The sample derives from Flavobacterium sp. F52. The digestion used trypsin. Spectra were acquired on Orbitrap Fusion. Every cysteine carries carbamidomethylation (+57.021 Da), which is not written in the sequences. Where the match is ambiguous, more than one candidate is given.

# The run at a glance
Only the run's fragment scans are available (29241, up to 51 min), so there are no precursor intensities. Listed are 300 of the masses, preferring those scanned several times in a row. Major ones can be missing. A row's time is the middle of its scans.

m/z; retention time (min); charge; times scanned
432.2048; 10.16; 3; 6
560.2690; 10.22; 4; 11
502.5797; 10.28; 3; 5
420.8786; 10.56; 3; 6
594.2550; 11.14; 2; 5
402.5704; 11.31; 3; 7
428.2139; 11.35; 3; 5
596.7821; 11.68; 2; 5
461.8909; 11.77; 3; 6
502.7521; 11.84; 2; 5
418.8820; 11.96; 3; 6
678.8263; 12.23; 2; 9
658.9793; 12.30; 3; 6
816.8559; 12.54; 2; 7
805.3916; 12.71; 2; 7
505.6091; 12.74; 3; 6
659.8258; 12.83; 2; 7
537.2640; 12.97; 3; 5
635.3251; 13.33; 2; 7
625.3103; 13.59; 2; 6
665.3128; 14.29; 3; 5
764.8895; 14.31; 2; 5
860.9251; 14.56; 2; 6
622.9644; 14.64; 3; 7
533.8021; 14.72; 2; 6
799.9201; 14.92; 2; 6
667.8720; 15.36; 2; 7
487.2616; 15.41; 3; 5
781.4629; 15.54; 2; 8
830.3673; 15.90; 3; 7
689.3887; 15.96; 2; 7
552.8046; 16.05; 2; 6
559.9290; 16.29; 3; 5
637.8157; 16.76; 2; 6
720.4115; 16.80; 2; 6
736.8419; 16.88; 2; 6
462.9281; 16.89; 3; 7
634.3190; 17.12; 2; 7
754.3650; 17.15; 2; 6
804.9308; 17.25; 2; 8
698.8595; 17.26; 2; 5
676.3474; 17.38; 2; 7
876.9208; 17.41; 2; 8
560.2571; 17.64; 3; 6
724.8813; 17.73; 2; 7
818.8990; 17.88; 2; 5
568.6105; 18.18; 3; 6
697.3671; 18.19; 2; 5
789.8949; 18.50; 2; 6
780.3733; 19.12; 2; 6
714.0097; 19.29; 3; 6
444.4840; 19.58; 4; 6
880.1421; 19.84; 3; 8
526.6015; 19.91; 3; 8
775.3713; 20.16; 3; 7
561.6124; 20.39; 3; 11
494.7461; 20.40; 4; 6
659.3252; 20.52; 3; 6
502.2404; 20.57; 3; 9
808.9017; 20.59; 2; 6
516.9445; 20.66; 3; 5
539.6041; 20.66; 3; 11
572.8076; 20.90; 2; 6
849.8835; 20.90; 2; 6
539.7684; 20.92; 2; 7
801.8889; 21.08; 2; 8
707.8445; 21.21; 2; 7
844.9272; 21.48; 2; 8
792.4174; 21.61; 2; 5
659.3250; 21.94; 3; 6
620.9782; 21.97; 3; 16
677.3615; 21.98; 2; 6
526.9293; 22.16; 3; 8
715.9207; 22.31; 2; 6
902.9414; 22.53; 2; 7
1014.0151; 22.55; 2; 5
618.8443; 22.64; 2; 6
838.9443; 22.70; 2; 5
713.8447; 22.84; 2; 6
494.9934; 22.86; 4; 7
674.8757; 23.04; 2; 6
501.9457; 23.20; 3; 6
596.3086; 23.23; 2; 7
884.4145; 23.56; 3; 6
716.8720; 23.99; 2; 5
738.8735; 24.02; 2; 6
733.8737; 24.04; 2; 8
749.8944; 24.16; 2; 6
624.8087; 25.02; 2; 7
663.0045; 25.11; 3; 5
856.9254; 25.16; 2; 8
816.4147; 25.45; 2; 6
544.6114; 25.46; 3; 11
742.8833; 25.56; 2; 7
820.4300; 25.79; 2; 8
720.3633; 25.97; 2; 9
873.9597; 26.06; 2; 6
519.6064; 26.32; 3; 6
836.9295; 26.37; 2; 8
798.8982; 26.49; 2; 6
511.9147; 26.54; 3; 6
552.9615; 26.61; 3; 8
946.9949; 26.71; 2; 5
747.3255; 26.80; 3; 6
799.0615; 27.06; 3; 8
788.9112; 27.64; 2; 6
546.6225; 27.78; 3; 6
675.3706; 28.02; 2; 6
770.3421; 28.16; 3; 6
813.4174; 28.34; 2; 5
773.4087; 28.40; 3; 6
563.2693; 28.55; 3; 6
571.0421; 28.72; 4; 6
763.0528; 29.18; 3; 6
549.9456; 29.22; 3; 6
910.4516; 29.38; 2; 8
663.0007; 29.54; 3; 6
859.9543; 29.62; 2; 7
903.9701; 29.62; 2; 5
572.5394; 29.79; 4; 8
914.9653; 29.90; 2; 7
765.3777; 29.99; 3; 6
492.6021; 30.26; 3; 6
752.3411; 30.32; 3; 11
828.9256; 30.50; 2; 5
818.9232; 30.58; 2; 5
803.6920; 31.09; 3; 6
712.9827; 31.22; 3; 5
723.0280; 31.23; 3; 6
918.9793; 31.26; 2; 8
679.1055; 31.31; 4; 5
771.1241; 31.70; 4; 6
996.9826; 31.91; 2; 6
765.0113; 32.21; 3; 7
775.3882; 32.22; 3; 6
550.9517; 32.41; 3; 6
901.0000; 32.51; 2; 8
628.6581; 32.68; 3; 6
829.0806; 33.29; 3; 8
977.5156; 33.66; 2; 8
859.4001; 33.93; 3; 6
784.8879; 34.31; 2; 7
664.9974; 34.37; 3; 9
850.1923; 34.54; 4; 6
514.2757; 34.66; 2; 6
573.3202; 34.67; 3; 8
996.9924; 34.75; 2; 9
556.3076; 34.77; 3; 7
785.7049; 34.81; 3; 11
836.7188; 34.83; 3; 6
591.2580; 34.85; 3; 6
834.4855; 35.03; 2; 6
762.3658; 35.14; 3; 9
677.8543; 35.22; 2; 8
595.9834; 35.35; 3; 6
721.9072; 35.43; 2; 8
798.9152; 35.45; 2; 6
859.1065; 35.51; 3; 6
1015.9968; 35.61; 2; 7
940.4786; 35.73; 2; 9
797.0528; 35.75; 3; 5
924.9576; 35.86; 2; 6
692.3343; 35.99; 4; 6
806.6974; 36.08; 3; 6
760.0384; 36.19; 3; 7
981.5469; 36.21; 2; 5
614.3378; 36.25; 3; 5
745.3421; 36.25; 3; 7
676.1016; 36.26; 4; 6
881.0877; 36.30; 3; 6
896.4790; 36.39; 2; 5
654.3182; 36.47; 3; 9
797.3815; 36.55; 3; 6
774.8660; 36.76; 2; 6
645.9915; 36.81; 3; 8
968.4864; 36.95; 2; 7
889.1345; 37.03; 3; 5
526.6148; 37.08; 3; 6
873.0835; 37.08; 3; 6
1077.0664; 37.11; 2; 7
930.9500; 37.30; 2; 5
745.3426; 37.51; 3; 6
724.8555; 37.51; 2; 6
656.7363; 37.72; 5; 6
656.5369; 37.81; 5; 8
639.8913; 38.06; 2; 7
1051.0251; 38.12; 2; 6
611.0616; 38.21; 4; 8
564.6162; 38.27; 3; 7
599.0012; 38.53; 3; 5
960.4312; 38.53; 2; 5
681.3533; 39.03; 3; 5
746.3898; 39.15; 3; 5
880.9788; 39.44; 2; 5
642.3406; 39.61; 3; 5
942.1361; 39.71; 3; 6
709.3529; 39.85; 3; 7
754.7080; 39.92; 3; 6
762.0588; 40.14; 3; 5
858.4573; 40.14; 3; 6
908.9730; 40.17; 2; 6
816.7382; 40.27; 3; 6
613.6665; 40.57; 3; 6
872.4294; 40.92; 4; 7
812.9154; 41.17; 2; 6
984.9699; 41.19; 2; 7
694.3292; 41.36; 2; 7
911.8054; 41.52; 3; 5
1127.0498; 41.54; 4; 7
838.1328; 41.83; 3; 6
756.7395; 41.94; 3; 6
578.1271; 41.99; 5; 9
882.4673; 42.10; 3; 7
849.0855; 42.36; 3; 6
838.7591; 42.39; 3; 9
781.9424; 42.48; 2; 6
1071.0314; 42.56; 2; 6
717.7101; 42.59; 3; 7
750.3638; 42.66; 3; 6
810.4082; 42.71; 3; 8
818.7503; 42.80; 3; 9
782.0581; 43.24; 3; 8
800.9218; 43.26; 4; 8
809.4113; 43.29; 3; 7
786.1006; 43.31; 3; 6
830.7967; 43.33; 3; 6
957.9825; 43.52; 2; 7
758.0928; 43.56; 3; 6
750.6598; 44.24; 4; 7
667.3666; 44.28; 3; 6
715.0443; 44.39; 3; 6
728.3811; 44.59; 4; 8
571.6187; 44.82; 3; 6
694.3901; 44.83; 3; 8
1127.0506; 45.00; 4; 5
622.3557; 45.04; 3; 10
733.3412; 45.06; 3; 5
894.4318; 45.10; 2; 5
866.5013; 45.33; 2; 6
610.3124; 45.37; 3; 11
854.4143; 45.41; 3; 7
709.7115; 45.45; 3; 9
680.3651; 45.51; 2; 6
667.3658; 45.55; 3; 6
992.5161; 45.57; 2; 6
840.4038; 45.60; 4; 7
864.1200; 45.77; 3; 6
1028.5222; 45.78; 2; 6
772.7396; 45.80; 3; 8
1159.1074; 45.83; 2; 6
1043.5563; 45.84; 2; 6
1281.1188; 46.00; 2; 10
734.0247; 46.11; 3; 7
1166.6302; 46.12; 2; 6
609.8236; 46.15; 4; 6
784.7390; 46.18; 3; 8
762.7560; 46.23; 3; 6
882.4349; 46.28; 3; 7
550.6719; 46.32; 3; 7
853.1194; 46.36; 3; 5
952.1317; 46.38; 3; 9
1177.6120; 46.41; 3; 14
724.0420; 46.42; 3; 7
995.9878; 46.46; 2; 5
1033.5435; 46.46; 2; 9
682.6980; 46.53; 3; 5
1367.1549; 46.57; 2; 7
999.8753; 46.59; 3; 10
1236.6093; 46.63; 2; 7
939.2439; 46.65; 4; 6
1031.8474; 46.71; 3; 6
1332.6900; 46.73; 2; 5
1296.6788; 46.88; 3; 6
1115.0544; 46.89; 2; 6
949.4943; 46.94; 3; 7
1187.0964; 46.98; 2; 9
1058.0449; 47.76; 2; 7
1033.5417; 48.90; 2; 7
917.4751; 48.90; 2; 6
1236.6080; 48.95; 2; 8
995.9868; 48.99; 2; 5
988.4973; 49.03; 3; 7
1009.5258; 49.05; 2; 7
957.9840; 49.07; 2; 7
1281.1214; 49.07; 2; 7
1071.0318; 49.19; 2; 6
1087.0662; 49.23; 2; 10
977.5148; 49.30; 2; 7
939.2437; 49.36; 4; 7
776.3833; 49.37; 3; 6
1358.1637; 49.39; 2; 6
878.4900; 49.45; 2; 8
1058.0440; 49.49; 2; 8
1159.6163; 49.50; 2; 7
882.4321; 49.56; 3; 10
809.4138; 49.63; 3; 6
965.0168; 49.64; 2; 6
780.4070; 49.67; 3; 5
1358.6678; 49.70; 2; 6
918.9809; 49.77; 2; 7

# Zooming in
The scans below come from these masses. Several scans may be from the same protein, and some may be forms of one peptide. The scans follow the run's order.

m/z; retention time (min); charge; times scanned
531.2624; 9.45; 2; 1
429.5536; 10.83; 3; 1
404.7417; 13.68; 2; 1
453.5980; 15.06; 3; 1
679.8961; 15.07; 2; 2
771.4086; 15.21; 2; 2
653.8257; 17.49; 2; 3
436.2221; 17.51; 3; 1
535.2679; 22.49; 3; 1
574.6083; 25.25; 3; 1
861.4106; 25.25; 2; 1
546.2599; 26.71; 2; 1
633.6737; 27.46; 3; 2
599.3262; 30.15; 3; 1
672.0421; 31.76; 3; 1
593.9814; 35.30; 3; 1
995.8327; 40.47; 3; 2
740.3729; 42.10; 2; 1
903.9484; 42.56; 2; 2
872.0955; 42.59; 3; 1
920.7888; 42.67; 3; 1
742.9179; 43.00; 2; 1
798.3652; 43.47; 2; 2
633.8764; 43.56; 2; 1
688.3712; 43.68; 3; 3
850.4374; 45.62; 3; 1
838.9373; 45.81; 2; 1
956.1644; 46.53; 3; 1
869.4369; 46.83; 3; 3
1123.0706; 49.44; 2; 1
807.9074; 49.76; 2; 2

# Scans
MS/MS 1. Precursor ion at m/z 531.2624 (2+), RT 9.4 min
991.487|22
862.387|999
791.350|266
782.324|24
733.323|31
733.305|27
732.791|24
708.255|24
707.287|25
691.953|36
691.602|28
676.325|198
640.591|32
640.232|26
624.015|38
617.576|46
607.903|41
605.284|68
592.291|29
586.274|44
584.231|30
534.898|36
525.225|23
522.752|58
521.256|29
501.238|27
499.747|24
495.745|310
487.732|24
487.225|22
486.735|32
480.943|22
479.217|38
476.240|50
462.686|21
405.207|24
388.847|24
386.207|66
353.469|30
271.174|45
Fragment ions: 405.207 = y3 +TER, 476.240 = y4 +A, 605.284 = y5 +E, 676.325 = y6 +A, 791.350 = y7 +D, 862.387 = y8 +A, 495.745 = y9(2+) +K, 271.174 = b3 +AKA, 386.207 = b4 +D, 586.274 = b6 +AE, 486.735 = y9-18(2+), 487.225 = y9-17(2+), 522.752 = prec-17(2+)
Top candidate: AKADAEATER
Certainty: high, 99%
Other contenders: n/a

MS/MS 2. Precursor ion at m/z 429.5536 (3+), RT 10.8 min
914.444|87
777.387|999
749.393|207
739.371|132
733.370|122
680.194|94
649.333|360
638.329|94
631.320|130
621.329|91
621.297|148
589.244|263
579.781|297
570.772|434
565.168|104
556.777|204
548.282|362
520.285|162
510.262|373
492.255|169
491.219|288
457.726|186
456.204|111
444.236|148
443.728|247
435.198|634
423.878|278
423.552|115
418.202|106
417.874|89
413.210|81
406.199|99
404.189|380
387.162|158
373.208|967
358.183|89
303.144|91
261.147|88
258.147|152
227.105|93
Fragment ions: 373.208 = y3 +PEK, 510.262 = y4 +H, 638.329 = y5 +Q, 739.371 = y6 +T, 435.198 = b3 +YRD, 548.282 = b4 +I, 649.333 = b5 +T, 777.387 = b6 +Q, 914.444 = b7 +H, 457.726 = b7(2+), 570.772 = b9(2+) +PE, 258.147 = y2-18, 492.255 = y4-18, 621.297 = y5-17, 303.144 = b2-17, 631.320 = b5-18, 520.285 = a4, 749.393 = a6, 423.552 = prec-18(3+), 423.878 = prec-17(3+)
Top candidate: YRDITQHPEK
Certainty: high, 99%
Other contenders: n/a

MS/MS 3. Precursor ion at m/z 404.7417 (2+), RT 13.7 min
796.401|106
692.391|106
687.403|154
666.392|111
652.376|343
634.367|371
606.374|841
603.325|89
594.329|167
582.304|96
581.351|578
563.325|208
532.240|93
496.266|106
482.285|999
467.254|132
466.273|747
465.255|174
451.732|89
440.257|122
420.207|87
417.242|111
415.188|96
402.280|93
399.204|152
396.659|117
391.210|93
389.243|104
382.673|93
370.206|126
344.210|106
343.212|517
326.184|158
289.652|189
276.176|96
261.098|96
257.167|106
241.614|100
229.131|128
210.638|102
Fragment ions: 482.285 = y4, 581.351 = y5 +V, 634.367 = b6, 465.255 = y4-17, 606.374 = a6
Top candidate: NIVGIHR
Certainty: fairly high, 90%
Other contenders: n/a
From: Beta-mannosidase (NU08_4194, A0A444VT64, Flavobacterium anhuiense)

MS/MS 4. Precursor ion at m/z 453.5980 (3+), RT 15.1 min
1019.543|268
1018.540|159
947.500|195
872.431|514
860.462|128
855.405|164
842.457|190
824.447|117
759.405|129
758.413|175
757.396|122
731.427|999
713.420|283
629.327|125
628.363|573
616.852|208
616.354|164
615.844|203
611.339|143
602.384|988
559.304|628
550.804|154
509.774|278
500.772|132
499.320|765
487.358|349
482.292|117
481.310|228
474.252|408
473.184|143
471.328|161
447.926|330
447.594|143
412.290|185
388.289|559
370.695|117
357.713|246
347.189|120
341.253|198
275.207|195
Fragment ions: 275.207 = y2 +KK, 388.289 = y3 +I, 487.358 = y4 +V, 602.384 = y5 +D, 731.427 = y6 +E, 860.462 = y7 +E, 947.500 = y8 +S, 474.252 = y8(2+), 1018.540 = y9 +A, 509.774 = y9(2+), 559.304 = y10(2+) +V, 615.844 = y11(2+) +L, 341.253 = b3 +KLV, 412.290 = b4 +A, 499.320 = b5 +S, 628.363 = b6 +E, 757.396 = b7 +E, 872.431 = b8 +D, 713.420 = y6-18, 842.457 = y7-18, 500.772 = y9-18(2+), 481.310 = b5-18, 482.292 = b5-17, 611.339 = b6-17, 370.695 = b7-17(2+), 855.405 = b8-17, 471.328 = a5, 447.594 = prec-18(3+), 447.926 = prec-17(3+), 473.184 = internal EEDV
Top candidate: KLVASEEDVIKK
Certainty: high, 99%
Other contenders: n/a

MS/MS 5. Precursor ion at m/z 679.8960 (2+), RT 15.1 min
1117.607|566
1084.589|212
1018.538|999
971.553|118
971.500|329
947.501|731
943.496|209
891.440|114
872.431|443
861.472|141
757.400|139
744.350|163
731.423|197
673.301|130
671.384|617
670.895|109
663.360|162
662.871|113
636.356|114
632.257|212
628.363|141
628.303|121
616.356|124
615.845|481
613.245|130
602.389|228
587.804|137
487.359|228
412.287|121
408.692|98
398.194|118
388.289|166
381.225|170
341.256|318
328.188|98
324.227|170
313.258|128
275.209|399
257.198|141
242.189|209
The same neutral mass as scan 4, at another charge and at about the same time. The peaks in common include that scan's y2, y3, y4, y5, y6, y8, y9 and y11(2+).
Fragment ions: 275.209 = y2 +KK, 388.289 = y3 +I, 487.359 = y4 +V, 602.389 = y5 +D, 731.423 = y6 +E, 947.501 = y8 +SE, 1018.538 = y9 +A, 1117.607 = y10 +V, 615.845 = y11(2+) +L, 242.189 = b2 +KL, 341.256 = b3 +V, 412.287 = b4 +A, 628.363 = b6 +SE, 757.400 = b7 +E, 872.431 = b8 +D, 971.500 = b9 +V, 1084.589 = b10 +I, 257.198 = y2-18, 324.227 = b3-17, 313.258 = a3, 670.895 = prec-18(2+), 671.384 = prec-17(2+)
Top candidate: KLVASEEDVIKK
Certainty: high, 99%
Other contenders: n/a

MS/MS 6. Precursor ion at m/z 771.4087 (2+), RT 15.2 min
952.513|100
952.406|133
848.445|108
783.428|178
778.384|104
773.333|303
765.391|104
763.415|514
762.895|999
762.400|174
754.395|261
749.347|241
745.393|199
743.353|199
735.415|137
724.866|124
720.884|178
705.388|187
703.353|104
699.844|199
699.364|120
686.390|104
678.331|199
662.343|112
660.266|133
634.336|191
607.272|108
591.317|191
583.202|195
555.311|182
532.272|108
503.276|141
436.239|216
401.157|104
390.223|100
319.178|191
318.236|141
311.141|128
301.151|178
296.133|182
Fragment ions: 532.272 = y5, 952.513 = y9, 720.884 = y13(2+), 555.311 = b10(2+), 301.151 = y3-17, 765.391 = y7-17, 762.400 = prec-18(2+), 762.895 = prec-17(2+)
Top candidate: THTLHLGHIVDNGK
Certainty: fairly high, 90%
Other contenders: n/a

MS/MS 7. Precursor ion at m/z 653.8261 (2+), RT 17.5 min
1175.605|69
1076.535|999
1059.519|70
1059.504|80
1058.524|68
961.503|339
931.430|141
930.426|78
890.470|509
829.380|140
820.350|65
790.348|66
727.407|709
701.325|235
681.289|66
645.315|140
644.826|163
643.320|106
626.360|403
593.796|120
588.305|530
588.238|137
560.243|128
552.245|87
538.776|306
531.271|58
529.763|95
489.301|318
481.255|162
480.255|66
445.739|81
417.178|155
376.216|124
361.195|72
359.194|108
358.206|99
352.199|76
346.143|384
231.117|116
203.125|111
Fragment ions: 376.216 = y3 +QTK, 489.301 = y4 +I, 626.360 = y5 +H, 727.407 = y6 +T, 890.470 = y7 +Y, 445.739 = y7(2+), 961.503 = y8 +A, 481.255 = y8(2+), 1076.535 = y9 +D, 538.776 = y9(2+), 1175.605 = y10 +V, 588.305 = y10(2+), 231.117 = b2 +MV, 346.143 = b3 +D, 417.178 = b4 +A, 681.289 = b6 +YT, 931.430 = b8 +HI, 358.206 = y3-18, 359.194 = y3-17, 1058.524 = y9-18, 529.763 = y9-18(2+), 644.826 = prec-18(2+), 645.315 = prec-17(2+), 352.199 = internal THI, 480.255 = internal THIQ, 1059.519 = y9-18+i
Top candidate: MVDAYTHIQTK
Certainty: high, 99%
Other contenders: n/a
From: Thioredoxin peroxidase (NU08_4168, A0A444VSZ9, Flavobacterium anhuiense)

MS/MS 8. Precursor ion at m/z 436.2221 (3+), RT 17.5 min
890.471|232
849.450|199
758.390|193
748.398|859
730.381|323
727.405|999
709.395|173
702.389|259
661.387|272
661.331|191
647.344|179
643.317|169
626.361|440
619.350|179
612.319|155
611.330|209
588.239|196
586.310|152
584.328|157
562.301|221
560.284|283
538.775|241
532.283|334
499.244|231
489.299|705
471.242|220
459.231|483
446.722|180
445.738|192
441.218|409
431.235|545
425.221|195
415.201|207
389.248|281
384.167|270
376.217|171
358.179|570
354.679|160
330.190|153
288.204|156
Same neutral mass as scan 7, at another charge and at about the same time. The peaks in common include scan 7's y3, y4, y5, y6, y7, y7(2+) and y9(2+).
Fragment ions: 376.217 = y3 +QTK, 489.299 = y4 +I, 626.361 = y5 +H, 727.405 = y6 +T, 890.471 = y7 +Y, 445.738 = y7(2+), 538.775 = y9(2+) +DA, 709.395 = y6-18
Top candidate: MVDAYTHIQTK
Certainty: fairly high, 90%
Other contenders: n/a
From: Thioredoxin peroxidase (NU08_4168, A0A444VSZ9, Flavobacterium anhuiense)

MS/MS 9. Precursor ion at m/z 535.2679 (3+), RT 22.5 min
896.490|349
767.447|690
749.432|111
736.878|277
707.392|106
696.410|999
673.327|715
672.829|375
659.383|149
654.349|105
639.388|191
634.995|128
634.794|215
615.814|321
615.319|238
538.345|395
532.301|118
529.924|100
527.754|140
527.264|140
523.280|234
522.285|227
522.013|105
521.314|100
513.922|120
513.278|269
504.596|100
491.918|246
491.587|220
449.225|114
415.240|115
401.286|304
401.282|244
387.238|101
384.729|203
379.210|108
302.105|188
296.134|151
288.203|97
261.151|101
Fragment ions: 288.203 = y2 +LR, 401.286 = y3 +I, 538.345 = y4 +H, 639.388 = y5 +T, 696.410 = y6 +G, 767.447 = y7 +A, 896.490 = y8 +E, 522.285 = y9(2+) +F, 615.319 = y11(2+) +GE, 672.829 = y12(2+) +N(deam), 736.878 = y13(2+) +K, 491.587 = y13(3+), 521.314 = y4-17, 749.432 = y7-18, 513.278 = y9-18(2+), 296.134 = internal GTH, 491.918 = y13(3+)+i
Top candidate: MKN(deam)GEFEAGTHILR
Certainty: fairly high, 95%
Other contenders: n/a
From: Glutamine--tRNA ligase (SAMN02927916_0900, A0ABY0LCD1, Flavobacterium anhuiense)

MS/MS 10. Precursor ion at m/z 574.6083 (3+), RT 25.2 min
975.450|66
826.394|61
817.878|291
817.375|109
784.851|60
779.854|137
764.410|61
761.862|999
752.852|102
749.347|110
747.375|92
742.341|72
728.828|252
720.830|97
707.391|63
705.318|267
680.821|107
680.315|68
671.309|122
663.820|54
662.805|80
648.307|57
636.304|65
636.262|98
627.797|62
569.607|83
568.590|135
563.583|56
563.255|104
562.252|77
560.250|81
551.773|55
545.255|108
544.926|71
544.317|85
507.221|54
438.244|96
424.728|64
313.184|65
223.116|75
Fragment ions: 507.221 = y4, 636.262 = y5 +E, 749.347 = y6 +L, 975.450 = y8 +PE, 705.318 = y11(2+) +DRY, 761.862 = y12(2+) +L, 313.184 = b3 +AQL, 747.375 = b6 +DRY, 752.852 = y12-18(2+), 817.375 = y13-17(2+)
Top candidate: AQLDRYPELENDMK
Certainty: fairly high, 90%
Other contenders: n/a
From: Exonuclease (NU08_0090, A0A444W4G6, Flavobacterium anhuiense)

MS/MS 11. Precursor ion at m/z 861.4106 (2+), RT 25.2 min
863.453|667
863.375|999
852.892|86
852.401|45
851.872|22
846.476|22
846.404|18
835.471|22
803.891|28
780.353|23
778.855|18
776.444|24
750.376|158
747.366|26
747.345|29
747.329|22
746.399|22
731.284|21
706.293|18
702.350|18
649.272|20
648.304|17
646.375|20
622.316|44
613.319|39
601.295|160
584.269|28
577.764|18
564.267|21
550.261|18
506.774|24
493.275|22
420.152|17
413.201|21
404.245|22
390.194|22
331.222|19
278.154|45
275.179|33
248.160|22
Fragment ions: 278.154 = y2 +MK, 747.366 = b6, 852.401 = prec-18(2+), 852.892 = prec-17(2+)
Top candidate: AQLDRYPELENDMK
Certainty: low, 60%
Other contenders: n/a
From: Exonuclease (NU08_0090, A0A444W4G6, Flavobacterium anhuiense), if the peptide is right

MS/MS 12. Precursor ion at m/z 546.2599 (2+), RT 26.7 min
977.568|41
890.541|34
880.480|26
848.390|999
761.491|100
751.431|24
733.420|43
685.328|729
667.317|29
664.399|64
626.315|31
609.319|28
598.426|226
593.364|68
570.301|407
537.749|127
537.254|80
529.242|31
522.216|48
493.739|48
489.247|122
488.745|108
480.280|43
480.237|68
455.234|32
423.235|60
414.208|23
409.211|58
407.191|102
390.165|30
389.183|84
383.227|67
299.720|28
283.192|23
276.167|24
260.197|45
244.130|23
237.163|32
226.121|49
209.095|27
Fragment ions: 276.167 = y2 +TR, 423.235 = y3 +F, 570.301 = y4 +F, 685.328 = y5 +D, 848.390 = y6 +Y, 488.745 = y7(2+) +K, 244.130 = b2 +DK, 407.191 = b3 +Y, 522.216 = b4 +D, 667.317 = y5-18, 480.237 = y7-17(2+), 226.121 = b2-18, 389.183 = b3-18, 390.165 = b3-17, 537.254 = prec-18(2+), 537.749 = prec-17(2+), 489.247 = y7(2+)+i
Top candidate: DKYDFFTR
Certainty: high, 99%
Other contenders: n/a
From: Uroporphyrinogen decarboxylase (hemE, A0AAC9D139, Flavobacterium anhuiense)

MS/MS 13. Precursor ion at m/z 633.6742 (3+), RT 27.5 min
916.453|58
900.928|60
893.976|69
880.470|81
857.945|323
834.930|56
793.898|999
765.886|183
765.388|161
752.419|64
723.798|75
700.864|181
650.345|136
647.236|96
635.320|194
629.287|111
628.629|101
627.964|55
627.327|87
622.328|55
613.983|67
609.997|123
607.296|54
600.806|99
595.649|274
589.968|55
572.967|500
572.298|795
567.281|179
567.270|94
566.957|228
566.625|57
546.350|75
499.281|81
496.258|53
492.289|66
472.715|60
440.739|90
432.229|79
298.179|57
Fragment ions: 916.453 = y7, 600.806 = y9(2+) +QR, 650.345 = y10(2+) +V, 700.864 = y11(2+) +T, 765.388 = y12(2+) +E, 793.898 = y13(2+) +G, 857.945 = y14(2+) +K, 572.298 = y14(3+), 609.997 = y15(3+) +L, 499.281 = b5, 492.289 = b9(2+), 765.886 = y12(2+)+i
Top candidate: ALKGETVQRPPVWMMR
Certainty: fairly high, 90%
Other contenders: n/a
From: Uroporphyrinogen decarboxylase (hemE, A0AAC9D139, Flavobacterium anhuiense)

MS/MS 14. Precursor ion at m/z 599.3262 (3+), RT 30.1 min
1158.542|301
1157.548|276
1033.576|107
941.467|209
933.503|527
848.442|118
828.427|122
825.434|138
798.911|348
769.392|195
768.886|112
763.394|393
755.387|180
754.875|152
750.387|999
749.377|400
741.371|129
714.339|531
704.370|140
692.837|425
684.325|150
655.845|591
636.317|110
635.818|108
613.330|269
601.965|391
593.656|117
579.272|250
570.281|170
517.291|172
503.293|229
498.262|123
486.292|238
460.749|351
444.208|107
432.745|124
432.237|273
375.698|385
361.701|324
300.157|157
Fragment ions: 486.292 = y4, 763.394 = y6 +YN, 933.503 = y8 +GI, 613.330 = b5, 750.387 = b6 +H, 375.698 = b6(2+), 432.237 = b7(2+) +L, 460.749 = b8(2+) +G, 1033.576 = b9 +I, 517.291 = b9(2+), 655.845 = b11(2+) +YN, 704.370 = b12(2+) +P, 768.886 = b13(2+) +E, 825.434 = b14(2+) +L, 593.656 = prec-17(3+), 769.392 = b13(2+)+i
Top candidate: IDRLDHLGIYNPELK
Certainty: high, 99%
Other contenders: n/a
Probably co-isolated: AEVLNISENISEHVDK, 3+, precursor 599.64. Ions: 300.157 = b3, 498.262 = y4, 714.339 = y6, 941.467 = y8

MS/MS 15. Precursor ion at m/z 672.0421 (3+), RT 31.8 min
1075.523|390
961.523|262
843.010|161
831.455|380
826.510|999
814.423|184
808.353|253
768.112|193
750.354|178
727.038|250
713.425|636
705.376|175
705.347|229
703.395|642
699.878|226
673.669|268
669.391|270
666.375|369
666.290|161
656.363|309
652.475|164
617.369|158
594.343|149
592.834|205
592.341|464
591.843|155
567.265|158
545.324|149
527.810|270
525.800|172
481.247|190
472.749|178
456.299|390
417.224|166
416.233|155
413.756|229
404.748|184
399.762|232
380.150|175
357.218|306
Fragment ions: 545.324 = y5, 703.395 = y7 +SA, 831.455 = y8 +Q, 416.233 = y8(2+), 1075.523 = y10 +DE, 713.425 = b6, 357.218 = b6(2+), 826.510 = b7 +L, 413.756 = b7(2+), 527.810 = b9(2+) +ID, 592.341 = b10(2+) +E, 656.363 = b11(2+) +Q, 699.878 = b12(2+) +S, 814.423 = y8-17, 404.748 = b7-18(2+), 666.375 = prec-17(3+)
Top candidate: KRLDTVLIDEQSADGLLK
Certainty: fairly high, 90%
Other contenders: n/a
From: Nucleoid-associated protein NU08_4001 (NU08_4001, A0A444VUE4, Flavobacterium anhuiense)

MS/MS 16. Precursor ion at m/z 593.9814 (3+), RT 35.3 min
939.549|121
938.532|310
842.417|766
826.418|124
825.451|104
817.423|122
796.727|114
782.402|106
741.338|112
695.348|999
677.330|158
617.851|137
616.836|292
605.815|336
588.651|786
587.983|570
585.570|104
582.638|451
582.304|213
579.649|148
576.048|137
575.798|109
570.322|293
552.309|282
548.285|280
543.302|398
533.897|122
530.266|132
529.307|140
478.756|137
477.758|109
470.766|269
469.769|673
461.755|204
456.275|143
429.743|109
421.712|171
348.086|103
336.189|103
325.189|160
Fragment ions: 548.285 = y4, 695.348 = y5 +F, 842.417 = y6 +F, 421.712 = y6(2+), 605.815 = y10(2+), 826.418 = y14(2+), 570.322 = b5, 825.451 = b8 +PTG, 938.532 = b9 +L, 469.769 = b9(2+), 543.302 = b10(2+) +F, 616.836 = b11(2+) +F, 817.423 = b14(2+) +TNW, 530.266 = y4-18, 677.330 = y5-18, 552.309 = b5-18, 325.189 = b6-18(2+), 587.983 = prec-18(3+)
Top candidate: KKDPTPTGLFFTNWK
Certainty: high, 99%
Other contenders: n/a
From: L,D-TPase catalytic domain-containing protein (BB050_00423, A0AAC9CYW2, Flavobacterium anhuiense)

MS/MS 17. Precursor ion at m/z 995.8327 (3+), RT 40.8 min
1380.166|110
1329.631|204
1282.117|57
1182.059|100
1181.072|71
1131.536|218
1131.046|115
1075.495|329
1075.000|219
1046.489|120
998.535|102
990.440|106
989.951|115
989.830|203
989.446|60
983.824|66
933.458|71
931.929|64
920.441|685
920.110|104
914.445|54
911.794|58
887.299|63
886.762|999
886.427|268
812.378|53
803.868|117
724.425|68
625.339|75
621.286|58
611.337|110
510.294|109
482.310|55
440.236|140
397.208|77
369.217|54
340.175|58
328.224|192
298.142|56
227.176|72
Fragment ions: no assignments
Top candidate: no reliable match

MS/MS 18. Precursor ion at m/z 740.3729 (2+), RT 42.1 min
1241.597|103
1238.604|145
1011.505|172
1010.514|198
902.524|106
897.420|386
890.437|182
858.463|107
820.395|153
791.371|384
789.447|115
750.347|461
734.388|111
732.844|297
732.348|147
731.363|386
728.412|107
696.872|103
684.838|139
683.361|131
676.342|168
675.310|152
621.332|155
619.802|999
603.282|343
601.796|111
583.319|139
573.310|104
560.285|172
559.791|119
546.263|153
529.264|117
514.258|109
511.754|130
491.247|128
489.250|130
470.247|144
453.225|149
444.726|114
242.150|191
Fragment ions: 489.250 = y4, 546.263 = y5 +G, 603.282 = y6 +G, 750.347 = y7 +F, 897.420 = y8 +F, 1010.514 = y9 +L, 1238.604 = y11 +PM, 619.802 = y11(2+), 676.342 = y12(2+) +L, 242.150 = b2 +QL, 470.247 = b4 +PM, 583.319 = b5 +L, 732.348 = y7-18, 453.225 = b4-17, 731.363 = prec-18(2+)
Top candidate: QLPMLFFGGENAR
Certainty: high, 99%
Other contenders: n/a

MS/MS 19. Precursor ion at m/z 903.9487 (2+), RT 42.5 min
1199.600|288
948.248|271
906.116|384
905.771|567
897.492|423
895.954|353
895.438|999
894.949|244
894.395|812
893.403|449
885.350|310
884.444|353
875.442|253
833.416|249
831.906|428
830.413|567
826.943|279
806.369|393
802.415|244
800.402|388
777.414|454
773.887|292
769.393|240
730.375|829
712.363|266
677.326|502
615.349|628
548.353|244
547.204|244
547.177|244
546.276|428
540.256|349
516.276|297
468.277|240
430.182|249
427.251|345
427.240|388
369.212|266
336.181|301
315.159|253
Fragment ions: 677.326 = y6, 806.369 = y7 +E, 893.403 = y8 +S, 830.413 = y16(2+), 516.276 = b5, 615.349 = b6 +V, 730.375 = b7 +D, 712.363 = b7-18, 894.949 = prec-18(2+), 895.438 = prec-17(2+), 369.212 = internal PSIA, 468.277 = internal PSIAV
Top candidate: FPSIAVDAISEMGDNLK
Certainty: fairly high, 90%
Other contenders: n/a
From: Thioredoxin peroxidase (NU08_4168, A0A444VSZ9, Flavobacterium anhuiense)

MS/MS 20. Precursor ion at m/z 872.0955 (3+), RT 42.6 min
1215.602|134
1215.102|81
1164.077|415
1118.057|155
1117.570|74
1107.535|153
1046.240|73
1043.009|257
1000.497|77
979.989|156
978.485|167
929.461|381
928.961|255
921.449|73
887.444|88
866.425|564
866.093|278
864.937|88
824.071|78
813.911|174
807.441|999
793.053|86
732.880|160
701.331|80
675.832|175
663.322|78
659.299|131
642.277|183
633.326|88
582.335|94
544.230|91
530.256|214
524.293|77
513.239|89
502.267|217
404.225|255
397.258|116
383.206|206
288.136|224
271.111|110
Fragment ions: 397.258 = y3 +LHK, 582.335 = y5 +NA, 807.441 = y7 +PQ, 404.225 = y7(2+), 675.832 = y12(2+), 813.911 = y14(2+) +YL, 928.961 = y16(2+) +ET, 978.485 = y17(2+) +V, 1043.009 = y18(2+) +E, 1107.535 = y19(2+) +E, 1164.077 = y20(2+) +L, 288.136 = b2 +WT, 530.256 = b4 +LE, 659.299 = b5 +E, 502.267 = y9-17(2+), 1117.570 = y10-17, 383.206 = b3-18, 866.093 = prec-18(3+), 866.425 = prec-17(3+), 929.461 = y16(2+)+i
Top candidate: WTLEEVETYLSENNVPQNALHK
Certainty: fairly high, 90%
Other contenders: n/a
From: Adenosine 5'-phosphosulfate reductase (cysH, A0A444W3I4, Flavobacterium anhuiense)

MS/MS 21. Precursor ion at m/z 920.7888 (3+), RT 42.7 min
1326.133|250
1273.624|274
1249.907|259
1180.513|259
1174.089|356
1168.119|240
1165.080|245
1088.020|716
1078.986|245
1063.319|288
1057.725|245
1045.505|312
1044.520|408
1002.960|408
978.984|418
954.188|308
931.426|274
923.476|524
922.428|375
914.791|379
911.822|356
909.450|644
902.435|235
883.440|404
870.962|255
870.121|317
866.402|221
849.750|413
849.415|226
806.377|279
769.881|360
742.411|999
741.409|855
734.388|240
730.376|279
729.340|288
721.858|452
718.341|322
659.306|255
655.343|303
Fragment ions: 741.409 = y7, 870.962 = y15(2+), 978.984 = y17(2+) +TD, 1044.520 = y18(2+) +M, 1088.020 = y19(2+) +S, 1273.624 = y23(2+), 849.415 = y23(3+), 655.343 = b7-18, 769.881 = b14-17(2+), 914.791 = prec-18(3+), 849.750 = y23(3+)+i
Top candidate: LTNSGLSMTDWHLVTDTFPPLTDAK
Certainty: fairly high, 90%
Other contenders: n/a

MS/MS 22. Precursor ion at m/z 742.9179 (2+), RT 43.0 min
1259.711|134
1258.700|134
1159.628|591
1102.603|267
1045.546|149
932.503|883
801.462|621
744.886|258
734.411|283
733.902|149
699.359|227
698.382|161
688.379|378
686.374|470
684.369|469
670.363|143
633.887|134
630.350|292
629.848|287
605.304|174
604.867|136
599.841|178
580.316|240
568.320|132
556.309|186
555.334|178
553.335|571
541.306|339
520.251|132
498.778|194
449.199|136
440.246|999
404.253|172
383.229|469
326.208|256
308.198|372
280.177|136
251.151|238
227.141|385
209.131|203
Fragment ions: 404.253 = y4, 541.306 = y5 +H, 688.379 = y6 +F, 801.462 = y7 +L, 932.503 = y8 +M, 1102.603 = y10 +GL, 1159.628 = y11 +G, 580.316 = y11(2+), 1258.700 = y12 +V, 629.848 = y12(2+), 227.141 = b2 +(+26)-IS, 326.208 = b3 +V, 383.229 = b4 +G, 440.246 = b5 +G, 553.335 = b6 +L, 684.369 = b7 +M, 670.363 = y6-18, 209.131 = b2-18, 308.198 = b3-18, 733.902 = prec-18(2+), 734.411 = prec-17(2+), 630.350 = y12(2+)+i, 1259.711 = y12+i
Top candidate: (+26)-ISVGGLMLFHGISK
Certainty: fairly high, 85%
Other contenders: n/a

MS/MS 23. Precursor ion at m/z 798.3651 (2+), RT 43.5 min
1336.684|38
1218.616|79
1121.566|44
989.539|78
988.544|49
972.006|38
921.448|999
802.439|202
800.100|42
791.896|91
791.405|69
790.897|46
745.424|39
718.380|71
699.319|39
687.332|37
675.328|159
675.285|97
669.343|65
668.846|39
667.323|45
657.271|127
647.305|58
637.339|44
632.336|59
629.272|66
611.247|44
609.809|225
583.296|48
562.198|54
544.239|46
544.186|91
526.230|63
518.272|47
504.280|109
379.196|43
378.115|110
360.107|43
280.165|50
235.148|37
Fragment ions: 921.448 = y8, 1121.566 = y10 +SI, 1218.616 = y11 +P, 609.809 = y11(2+), 675.328 = y12(2+) +M, 378.115 = b3 +MDM, 562.198 = b5 +PS, 675.285 = b6 +I, 504.280 = y4-17, 360.107 = b3-18, 544.186 = b5-18, 657.271 = b6-18
Top candidate: MDMPSIPGMDNLFK
Certainty: fairly high, 90%
Other contenders: n/a
From: Nucleoid-associated protein NU08_4001 (NU08_4001, A0A444VUE4, Flavobacterium anhuiense)

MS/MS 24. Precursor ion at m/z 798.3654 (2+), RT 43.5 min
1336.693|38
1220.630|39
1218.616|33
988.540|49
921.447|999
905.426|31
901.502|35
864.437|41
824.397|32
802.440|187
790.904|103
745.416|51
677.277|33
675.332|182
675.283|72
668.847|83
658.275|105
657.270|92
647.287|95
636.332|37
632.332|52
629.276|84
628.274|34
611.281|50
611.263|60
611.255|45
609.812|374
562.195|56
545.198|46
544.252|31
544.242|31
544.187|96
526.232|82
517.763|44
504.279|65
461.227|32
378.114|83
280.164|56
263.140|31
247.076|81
Same precursor as scan 23 and at about the same time. Shared peaks include scan 23's b3, b5, b6, y8, y11, y11(2+) and y12(2+).
Fragment ions: 636.332 = y5, 824.397 = y7 +GM, 921.447 = y8 +P, 461.227 = y8(2+), 517.763 = y9(2+) +I, 1218.616 = y11 +PS, 609.812 = y11(2+), 675.332 = y12(2+) +M, 247.076 = b2 +MD, 378.114 = b3 +M, 562.195 = b5 +PS, 675.283 = b6 +I, 504.279 = y4-17, 544.187 = b5-18, 657.270 = b6-18, 647.287 = a6, 628.274 = internal PGMDNL
Top candidate: MDMPSIPGMDNLFK
Certainty: fairly high, 90%
Other contenders: n/a
From: Nucleoid-associated protein NU08_4001 (NU08_4001, A0A444VUE4, Flavobacterium anhuiense)

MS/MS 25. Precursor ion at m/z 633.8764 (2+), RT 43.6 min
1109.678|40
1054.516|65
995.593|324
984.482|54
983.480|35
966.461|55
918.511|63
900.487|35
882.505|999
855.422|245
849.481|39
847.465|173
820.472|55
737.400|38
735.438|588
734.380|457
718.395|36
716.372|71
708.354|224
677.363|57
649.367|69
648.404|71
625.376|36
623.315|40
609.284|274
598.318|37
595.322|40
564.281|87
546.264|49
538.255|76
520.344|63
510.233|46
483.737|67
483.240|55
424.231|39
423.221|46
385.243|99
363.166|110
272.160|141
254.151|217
Fragment ions: 520.344 = y4, 648.404 = y5 +Q, 735.438 = y6 +S, 882.505 = y7 +F, 995.593 = y8 +L, 272.160 = b3 +ASL, 385.243 = b4 +L, 254.151 = b3-18, 363.166 = internal FSQ, 510.233 = internal FSQF
Top candidate: ASLLFSQFILK
Certainty: high, 99%
Other contenders: n/a
From: Glutamine--tRNA ligase (SAMN02927916_0900, A0ABY0LCD1, Flavobacterium anhuiense)
Probably co-isolated: HPLTDIGLAQFVADFEK, 3+, precursor 634.33. Ions: 423.221 = y3, 609.284 = y5, 677.363 = b6, 708.354 = y6, 734.380 = b7, 847.465 = b8, 855.422 = y7, 983.480 = y8, 1054.516 = y9

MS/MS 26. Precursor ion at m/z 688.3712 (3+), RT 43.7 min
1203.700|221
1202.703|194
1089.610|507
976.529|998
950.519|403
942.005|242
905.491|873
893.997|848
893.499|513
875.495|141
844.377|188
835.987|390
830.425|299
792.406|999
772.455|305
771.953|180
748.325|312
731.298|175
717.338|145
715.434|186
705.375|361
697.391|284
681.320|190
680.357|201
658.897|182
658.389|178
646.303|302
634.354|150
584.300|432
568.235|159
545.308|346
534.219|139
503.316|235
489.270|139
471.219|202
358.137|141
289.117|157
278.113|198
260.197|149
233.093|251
Fragment ions: no assignments
Top candidate: none found

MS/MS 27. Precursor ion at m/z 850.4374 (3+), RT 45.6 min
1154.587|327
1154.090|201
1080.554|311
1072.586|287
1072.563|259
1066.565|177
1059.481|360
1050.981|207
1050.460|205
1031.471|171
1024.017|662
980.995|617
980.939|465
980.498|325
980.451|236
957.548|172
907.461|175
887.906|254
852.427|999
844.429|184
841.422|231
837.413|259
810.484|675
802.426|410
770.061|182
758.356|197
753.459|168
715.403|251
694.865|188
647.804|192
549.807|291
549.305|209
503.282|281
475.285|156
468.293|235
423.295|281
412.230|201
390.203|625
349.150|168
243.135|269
Fragment ions: 468.293 = y4, 753.459 = y7 +ATI, 810.484 = y8 +G, 957.548 = y9 +F, 980.498 = y18(2+), 1024.017 = y19(2+) +S, 1080.554 = y20(2+) +L, 1154.090 = y21(2+) +F, 243.135 = b2 +IE, 390.203 = b3 +F, 503.282 = b4 +L, 841.422 = y16-17(2+), 844.429 = prec-18(3+), 349.150 = internal SFN, 980.995 = y18(2+)+i, 1154.587 = y21(2+)+i
Top candidate: IEFLSFNEANELANFGATILHAK
Certainty: fairly high, 90%
Other contenders: n/a

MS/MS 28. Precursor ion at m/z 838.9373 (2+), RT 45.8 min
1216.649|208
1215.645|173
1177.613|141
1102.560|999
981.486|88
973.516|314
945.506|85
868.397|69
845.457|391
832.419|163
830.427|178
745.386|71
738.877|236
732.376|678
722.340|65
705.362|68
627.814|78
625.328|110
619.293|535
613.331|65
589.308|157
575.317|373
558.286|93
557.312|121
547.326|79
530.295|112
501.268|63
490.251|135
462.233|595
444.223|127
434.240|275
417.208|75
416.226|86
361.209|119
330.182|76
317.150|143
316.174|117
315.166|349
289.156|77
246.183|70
Fragment ions: 246.183 = y2 +VK, 361.209 = y3 +D, 490.251 = y4 +E, 619.293 = y5 +E, 732.376 = y6 +I, 845.457 = y7 +I, 973.516 = y8 +Q, 1102.560 = y9 +E, 1215.645 = y10 +I, 738.877 = y12(2+) +NF, 315.166 = b3 +SLN, 462.233 = b4 +F, 575.317 = b5 +I, 832.419 = b7 +EQ, 945.506 = b8 +I, 444.223 = b4-18, 557.312 = b5-18, 558.286 = b5-17, 434.240 = a4, 547.326 = a5, 830.427 = prec-17(2+), 1216.649 = y10+i
Top candidate: SLNFIEQIIEEDVK
Certainty: high, 99%
Other contenders: n/a
From: Glutamine--tRNA ligase (SAMN02927916_0900, A0ABY0LCD1, Flavobacterium anhuiense)

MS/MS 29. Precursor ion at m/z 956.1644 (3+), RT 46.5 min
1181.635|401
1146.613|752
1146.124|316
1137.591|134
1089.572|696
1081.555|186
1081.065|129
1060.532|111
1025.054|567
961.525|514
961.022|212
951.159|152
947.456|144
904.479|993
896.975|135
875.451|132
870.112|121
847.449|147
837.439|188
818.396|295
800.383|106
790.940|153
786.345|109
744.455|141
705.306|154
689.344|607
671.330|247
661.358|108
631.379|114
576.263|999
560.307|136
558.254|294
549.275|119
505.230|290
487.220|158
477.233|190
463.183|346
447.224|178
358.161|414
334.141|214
Fragment ions: 631.379 = y5, 744.455 = y6 +L, 847.449 = y14(2+), 904.479 = y15(2+) +N, 961.022 = y16(2+) +I, 1025.054 = y17(2+) +Q, 1089.572 = y18(2+) +E, 1146.124 = y19(2+) +L, 1181.635 = y20(2+) +A, 875.451 = y22(3+) +DF, 358.161 = b3 +EID, 505.230 = b4 +F, 576.263 = b5 +A, 689.344 = b6 +L, 818.396 = b7 +E, 1081.065 = y18-17(2+), 1137.591 = y19-17(2+), 487.220 = b4-18, 558.254 = b5-18, 671.330 = b6-18, 800.383 = b7-18, 477.233 = a4, 661.358 = a6, 334.141 = internal DFA, 447.224 = internal IDFA
Top candidate: EIDFALEQINNPSYVFEILNELKK
Certainty: fairly high, 90%
Other contenders: n/a

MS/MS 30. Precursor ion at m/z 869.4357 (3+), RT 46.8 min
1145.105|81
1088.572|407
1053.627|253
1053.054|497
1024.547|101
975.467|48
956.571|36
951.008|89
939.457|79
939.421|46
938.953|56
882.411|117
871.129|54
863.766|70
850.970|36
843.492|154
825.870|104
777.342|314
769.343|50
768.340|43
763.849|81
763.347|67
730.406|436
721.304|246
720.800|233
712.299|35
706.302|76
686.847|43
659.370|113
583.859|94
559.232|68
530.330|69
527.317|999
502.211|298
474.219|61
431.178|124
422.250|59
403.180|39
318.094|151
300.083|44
Fragment ions: 530.330 = y4, 659.370 = y5 +E, 730.406 = y6 +A, 843.492 = y7 +L, 422.250 = y7(2+), 956.571 = y8 +L, 1053.627 = y9 +P, 527.317 = y9(2+), 583.859 = y10(2+) +I, 951.008 = y16(2+), 1024.547 = y17(2+) +F, 1053.054 = y18(2+) +G, 1088.572 = y19(2+) +A, 1145.105 = y20(2+) +L, 318.094 = b3 +DSD, 431.178 = b4 +L, 502.211 = b5 +A, 559.232 = b6 +G, 706.302 = b7 +F, 720.800 = b13(2+), 777.342 = b14(2+) +I, 825.870 = b15(2+) +P, 882.411 = b16(2+) +L, 938.953 = b17(2+) +L, 300.083 = b3-18, 712.299 = b13-17(2+), 768.340 = b14-18(2+), 403.180 = a4, 474.219 = a5, 863.766 = prec-17(3+), 721.304 = b13(2+)+i, 939.457 = b17(2+)+i
Top candidate: DSDLAGFNSDRFDIPLLAEELLR
Certainty: high, 99%
Other contenders: n/a
From: a variant or close relative of Exonuclease (NU08_0090, A0A444W4G6, Flavobacterium anhuiense)

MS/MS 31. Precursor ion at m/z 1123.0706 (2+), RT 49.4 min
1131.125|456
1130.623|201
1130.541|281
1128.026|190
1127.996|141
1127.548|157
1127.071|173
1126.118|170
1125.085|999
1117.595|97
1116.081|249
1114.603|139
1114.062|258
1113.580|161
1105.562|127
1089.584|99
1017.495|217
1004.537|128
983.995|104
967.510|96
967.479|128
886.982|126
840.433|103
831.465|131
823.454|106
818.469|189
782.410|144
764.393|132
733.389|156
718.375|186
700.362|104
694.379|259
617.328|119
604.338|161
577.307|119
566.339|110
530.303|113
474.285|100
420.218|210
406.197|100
Fragment ions: 694.379 = y6, 782.410 = b7, 967.479 = b9 +GQ, 840.433 = y15-18(2+), 530.303 = b5-18, 617.328 = b6-18, 764.393 = b7-18, 1114.062 = prec-18(2+)
Top candidate: VIFSTSFGQEDQVITDFIAK
Certainty: low, 60%
Other contenders: n/a
From: Adenosine 5'-phosphosulfate reductase (cysH, A0A444W3I4, Flavobacterium anhuiense), if the peptide is right

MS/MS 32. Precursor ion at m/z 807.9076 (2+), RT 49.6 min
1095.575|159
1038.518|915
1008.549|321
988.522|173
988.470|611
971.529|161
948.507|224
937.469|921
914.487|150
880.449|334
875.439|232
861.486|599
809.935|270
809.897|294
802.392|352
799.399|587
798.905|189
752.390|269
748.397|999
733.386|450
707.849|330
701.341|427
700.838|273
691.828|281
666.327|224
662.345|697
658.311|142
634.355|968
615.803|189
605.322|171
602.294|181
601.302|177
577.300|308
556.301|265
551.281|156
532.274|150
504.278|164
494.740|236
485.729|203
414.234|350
Fragment ions: 504.278 = y5, 605.322 = y6 +T, 662.345 = y7 +G, 733.386 = y8 +A, 880.449 = y9 +F, 937.469 = y10 +G, 1038.518 = y11 +T, 601.302 = y12(2+) +Y, 658.311 = y13(2+) +N, 707.849 = y14(2+) +V, 414.234 = b4, 577.300 = b5 +Y, 798.905 = prec-18(2+), 799.399 = prec-17(2+)
Top candidate: ISVNYTGFAGTSQAAK
Certainty: high, 99%
Other contenders: n/a

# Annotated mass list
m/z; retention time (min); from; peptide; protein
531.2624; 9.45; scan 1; AKADAEATER; -
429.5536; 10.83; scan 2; YRDITQHPEK; -
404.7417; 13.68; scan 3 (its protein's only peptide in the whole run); NIVGIHR; Beta-mannosidase (A0A444VT64) (rests on one peptide)
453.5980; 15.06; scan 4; KLVASEEDVIKK; -
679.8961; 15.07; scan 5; KLVASEEDVIKK; -
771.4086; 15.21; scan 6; THTLHLGHIVDNGK; -
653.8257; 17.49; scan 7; MVDAYTHIQTK; Thioredoxin peroxidase (A0A444VSZ9)
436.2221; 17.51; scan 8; MVDAYTHIQTK; Thioredoxin peroxidase (A0A444VSZ9)
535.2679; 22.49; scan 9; MKN(deam)GEFEAGTHILR; Glutamine--tRNA ligase (A0ABY0LCD1)
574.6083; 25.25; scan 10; AQLDRYPELENDMK; Exonuclease (A0A444W4G6)
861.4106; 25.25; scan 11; AQLDRYPELENDMK (uncertain); Exonuclease (A0A444W4G6), if the peptide is right
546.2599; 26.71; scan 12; DKYDFFTR; hemE
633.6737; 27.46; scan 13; ALKGETVQRPPVWMMR; hemE
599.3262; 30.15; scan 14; IDRLDHLGIYNPELK; -
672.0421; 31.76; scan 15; KRLDTVLIDEQSADGLLK; Nucleoid-associated protein NU08_4001 (A0A444VUE4)
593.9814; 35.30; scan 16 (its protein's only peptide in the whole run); KKDPTPTGLFFTNWK; L,D-TPase catalytic domain-containing protein (A0AAC9CYW2) (rests on one peptide)
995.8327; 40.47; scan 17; not assigned; -
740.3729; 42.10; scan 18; QLPMLFFGGENAR; -
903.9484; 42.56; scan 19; FPSIAVDAISEMGDNLK; Thioredoxin peroxidase (A0A444VSZ9)
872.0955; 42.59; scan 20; WTLEEVETYLSENNVPQNALHK; cysH
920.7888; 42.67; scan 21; LTNSGLSMTDWHLVTDTFPPLTDAK; -
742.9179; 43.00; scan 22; (+26)-ISVGGLMLFHGISK; -
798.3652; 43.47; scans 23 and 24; MDMPSIPGMDNLFK; Nucleoid-associated protein NU08_4001 (A0A444VUE4)
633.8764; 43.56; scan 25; ASLLFSQFILK; Glutamine--tRNA ligase (A0ABY0LCD1)
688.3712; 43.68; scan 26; not assigned; -
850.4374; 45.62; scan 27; IEFLSFNEANELANFGATILHAK; -
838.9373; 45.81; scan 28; SLNFIEQIIEEDVK; Glutamine--tRNA ligase (A0ABY0LCD1)
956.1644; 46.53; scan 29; EIDFALEQINNPSYVFEILNELKK; -
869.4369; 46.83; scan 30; DSDLAGFNSDRFDIPLLAEELLR; a variant or close relative of Exonuclease (A0A444W4G6)
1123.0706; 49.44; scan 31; VIFSTSFGQEDQVITDFIAK (uncertain); cysH, if the peptide is right
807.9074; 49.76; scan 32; ISVNYTGFAGTSQAAK; -

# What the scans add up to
- Scans 7, 8 and 19: 2 peptides of Thioredoxin peroxidase (NU08_4168, A0A444VSZ9, Flavobacterium anhuiense). These scans cover residues 8-24 and 173-183 of its 212 residues.
- Scans 9, 25 and 28: 3 peptides of Glutamine--tRNA ligase (SAMN02927916_0900, A0ABY0LCD1, Flavobacterium anhuiense). These scans cover residues 7-20, 160-173 and 617-627 of its 705 residues.
- Scans 10 and 30: 2 peptides of Exonuclease (NU08_0090, A0A444W4G6, Flavobacterium anhuiense) or of its close relatives. Scan 11 may belong here too.
- Scans 12 and 13: 2 peptides of Uroporphyrinogen decarboxylase (hemE, A0AAC9D139, Flavobacterium anhuiense). These scans cover residues 22-37 and 51-58 of its 353 residues.
- Scans 15, 23 and 24: 2 peptides of Nucleoid-associated protein NU08_4001 (NU08_4001, A0A444VUE4, Flavobacterium anhuiense). These scans cover residues 22-39 and 93-106 of its 106 residues.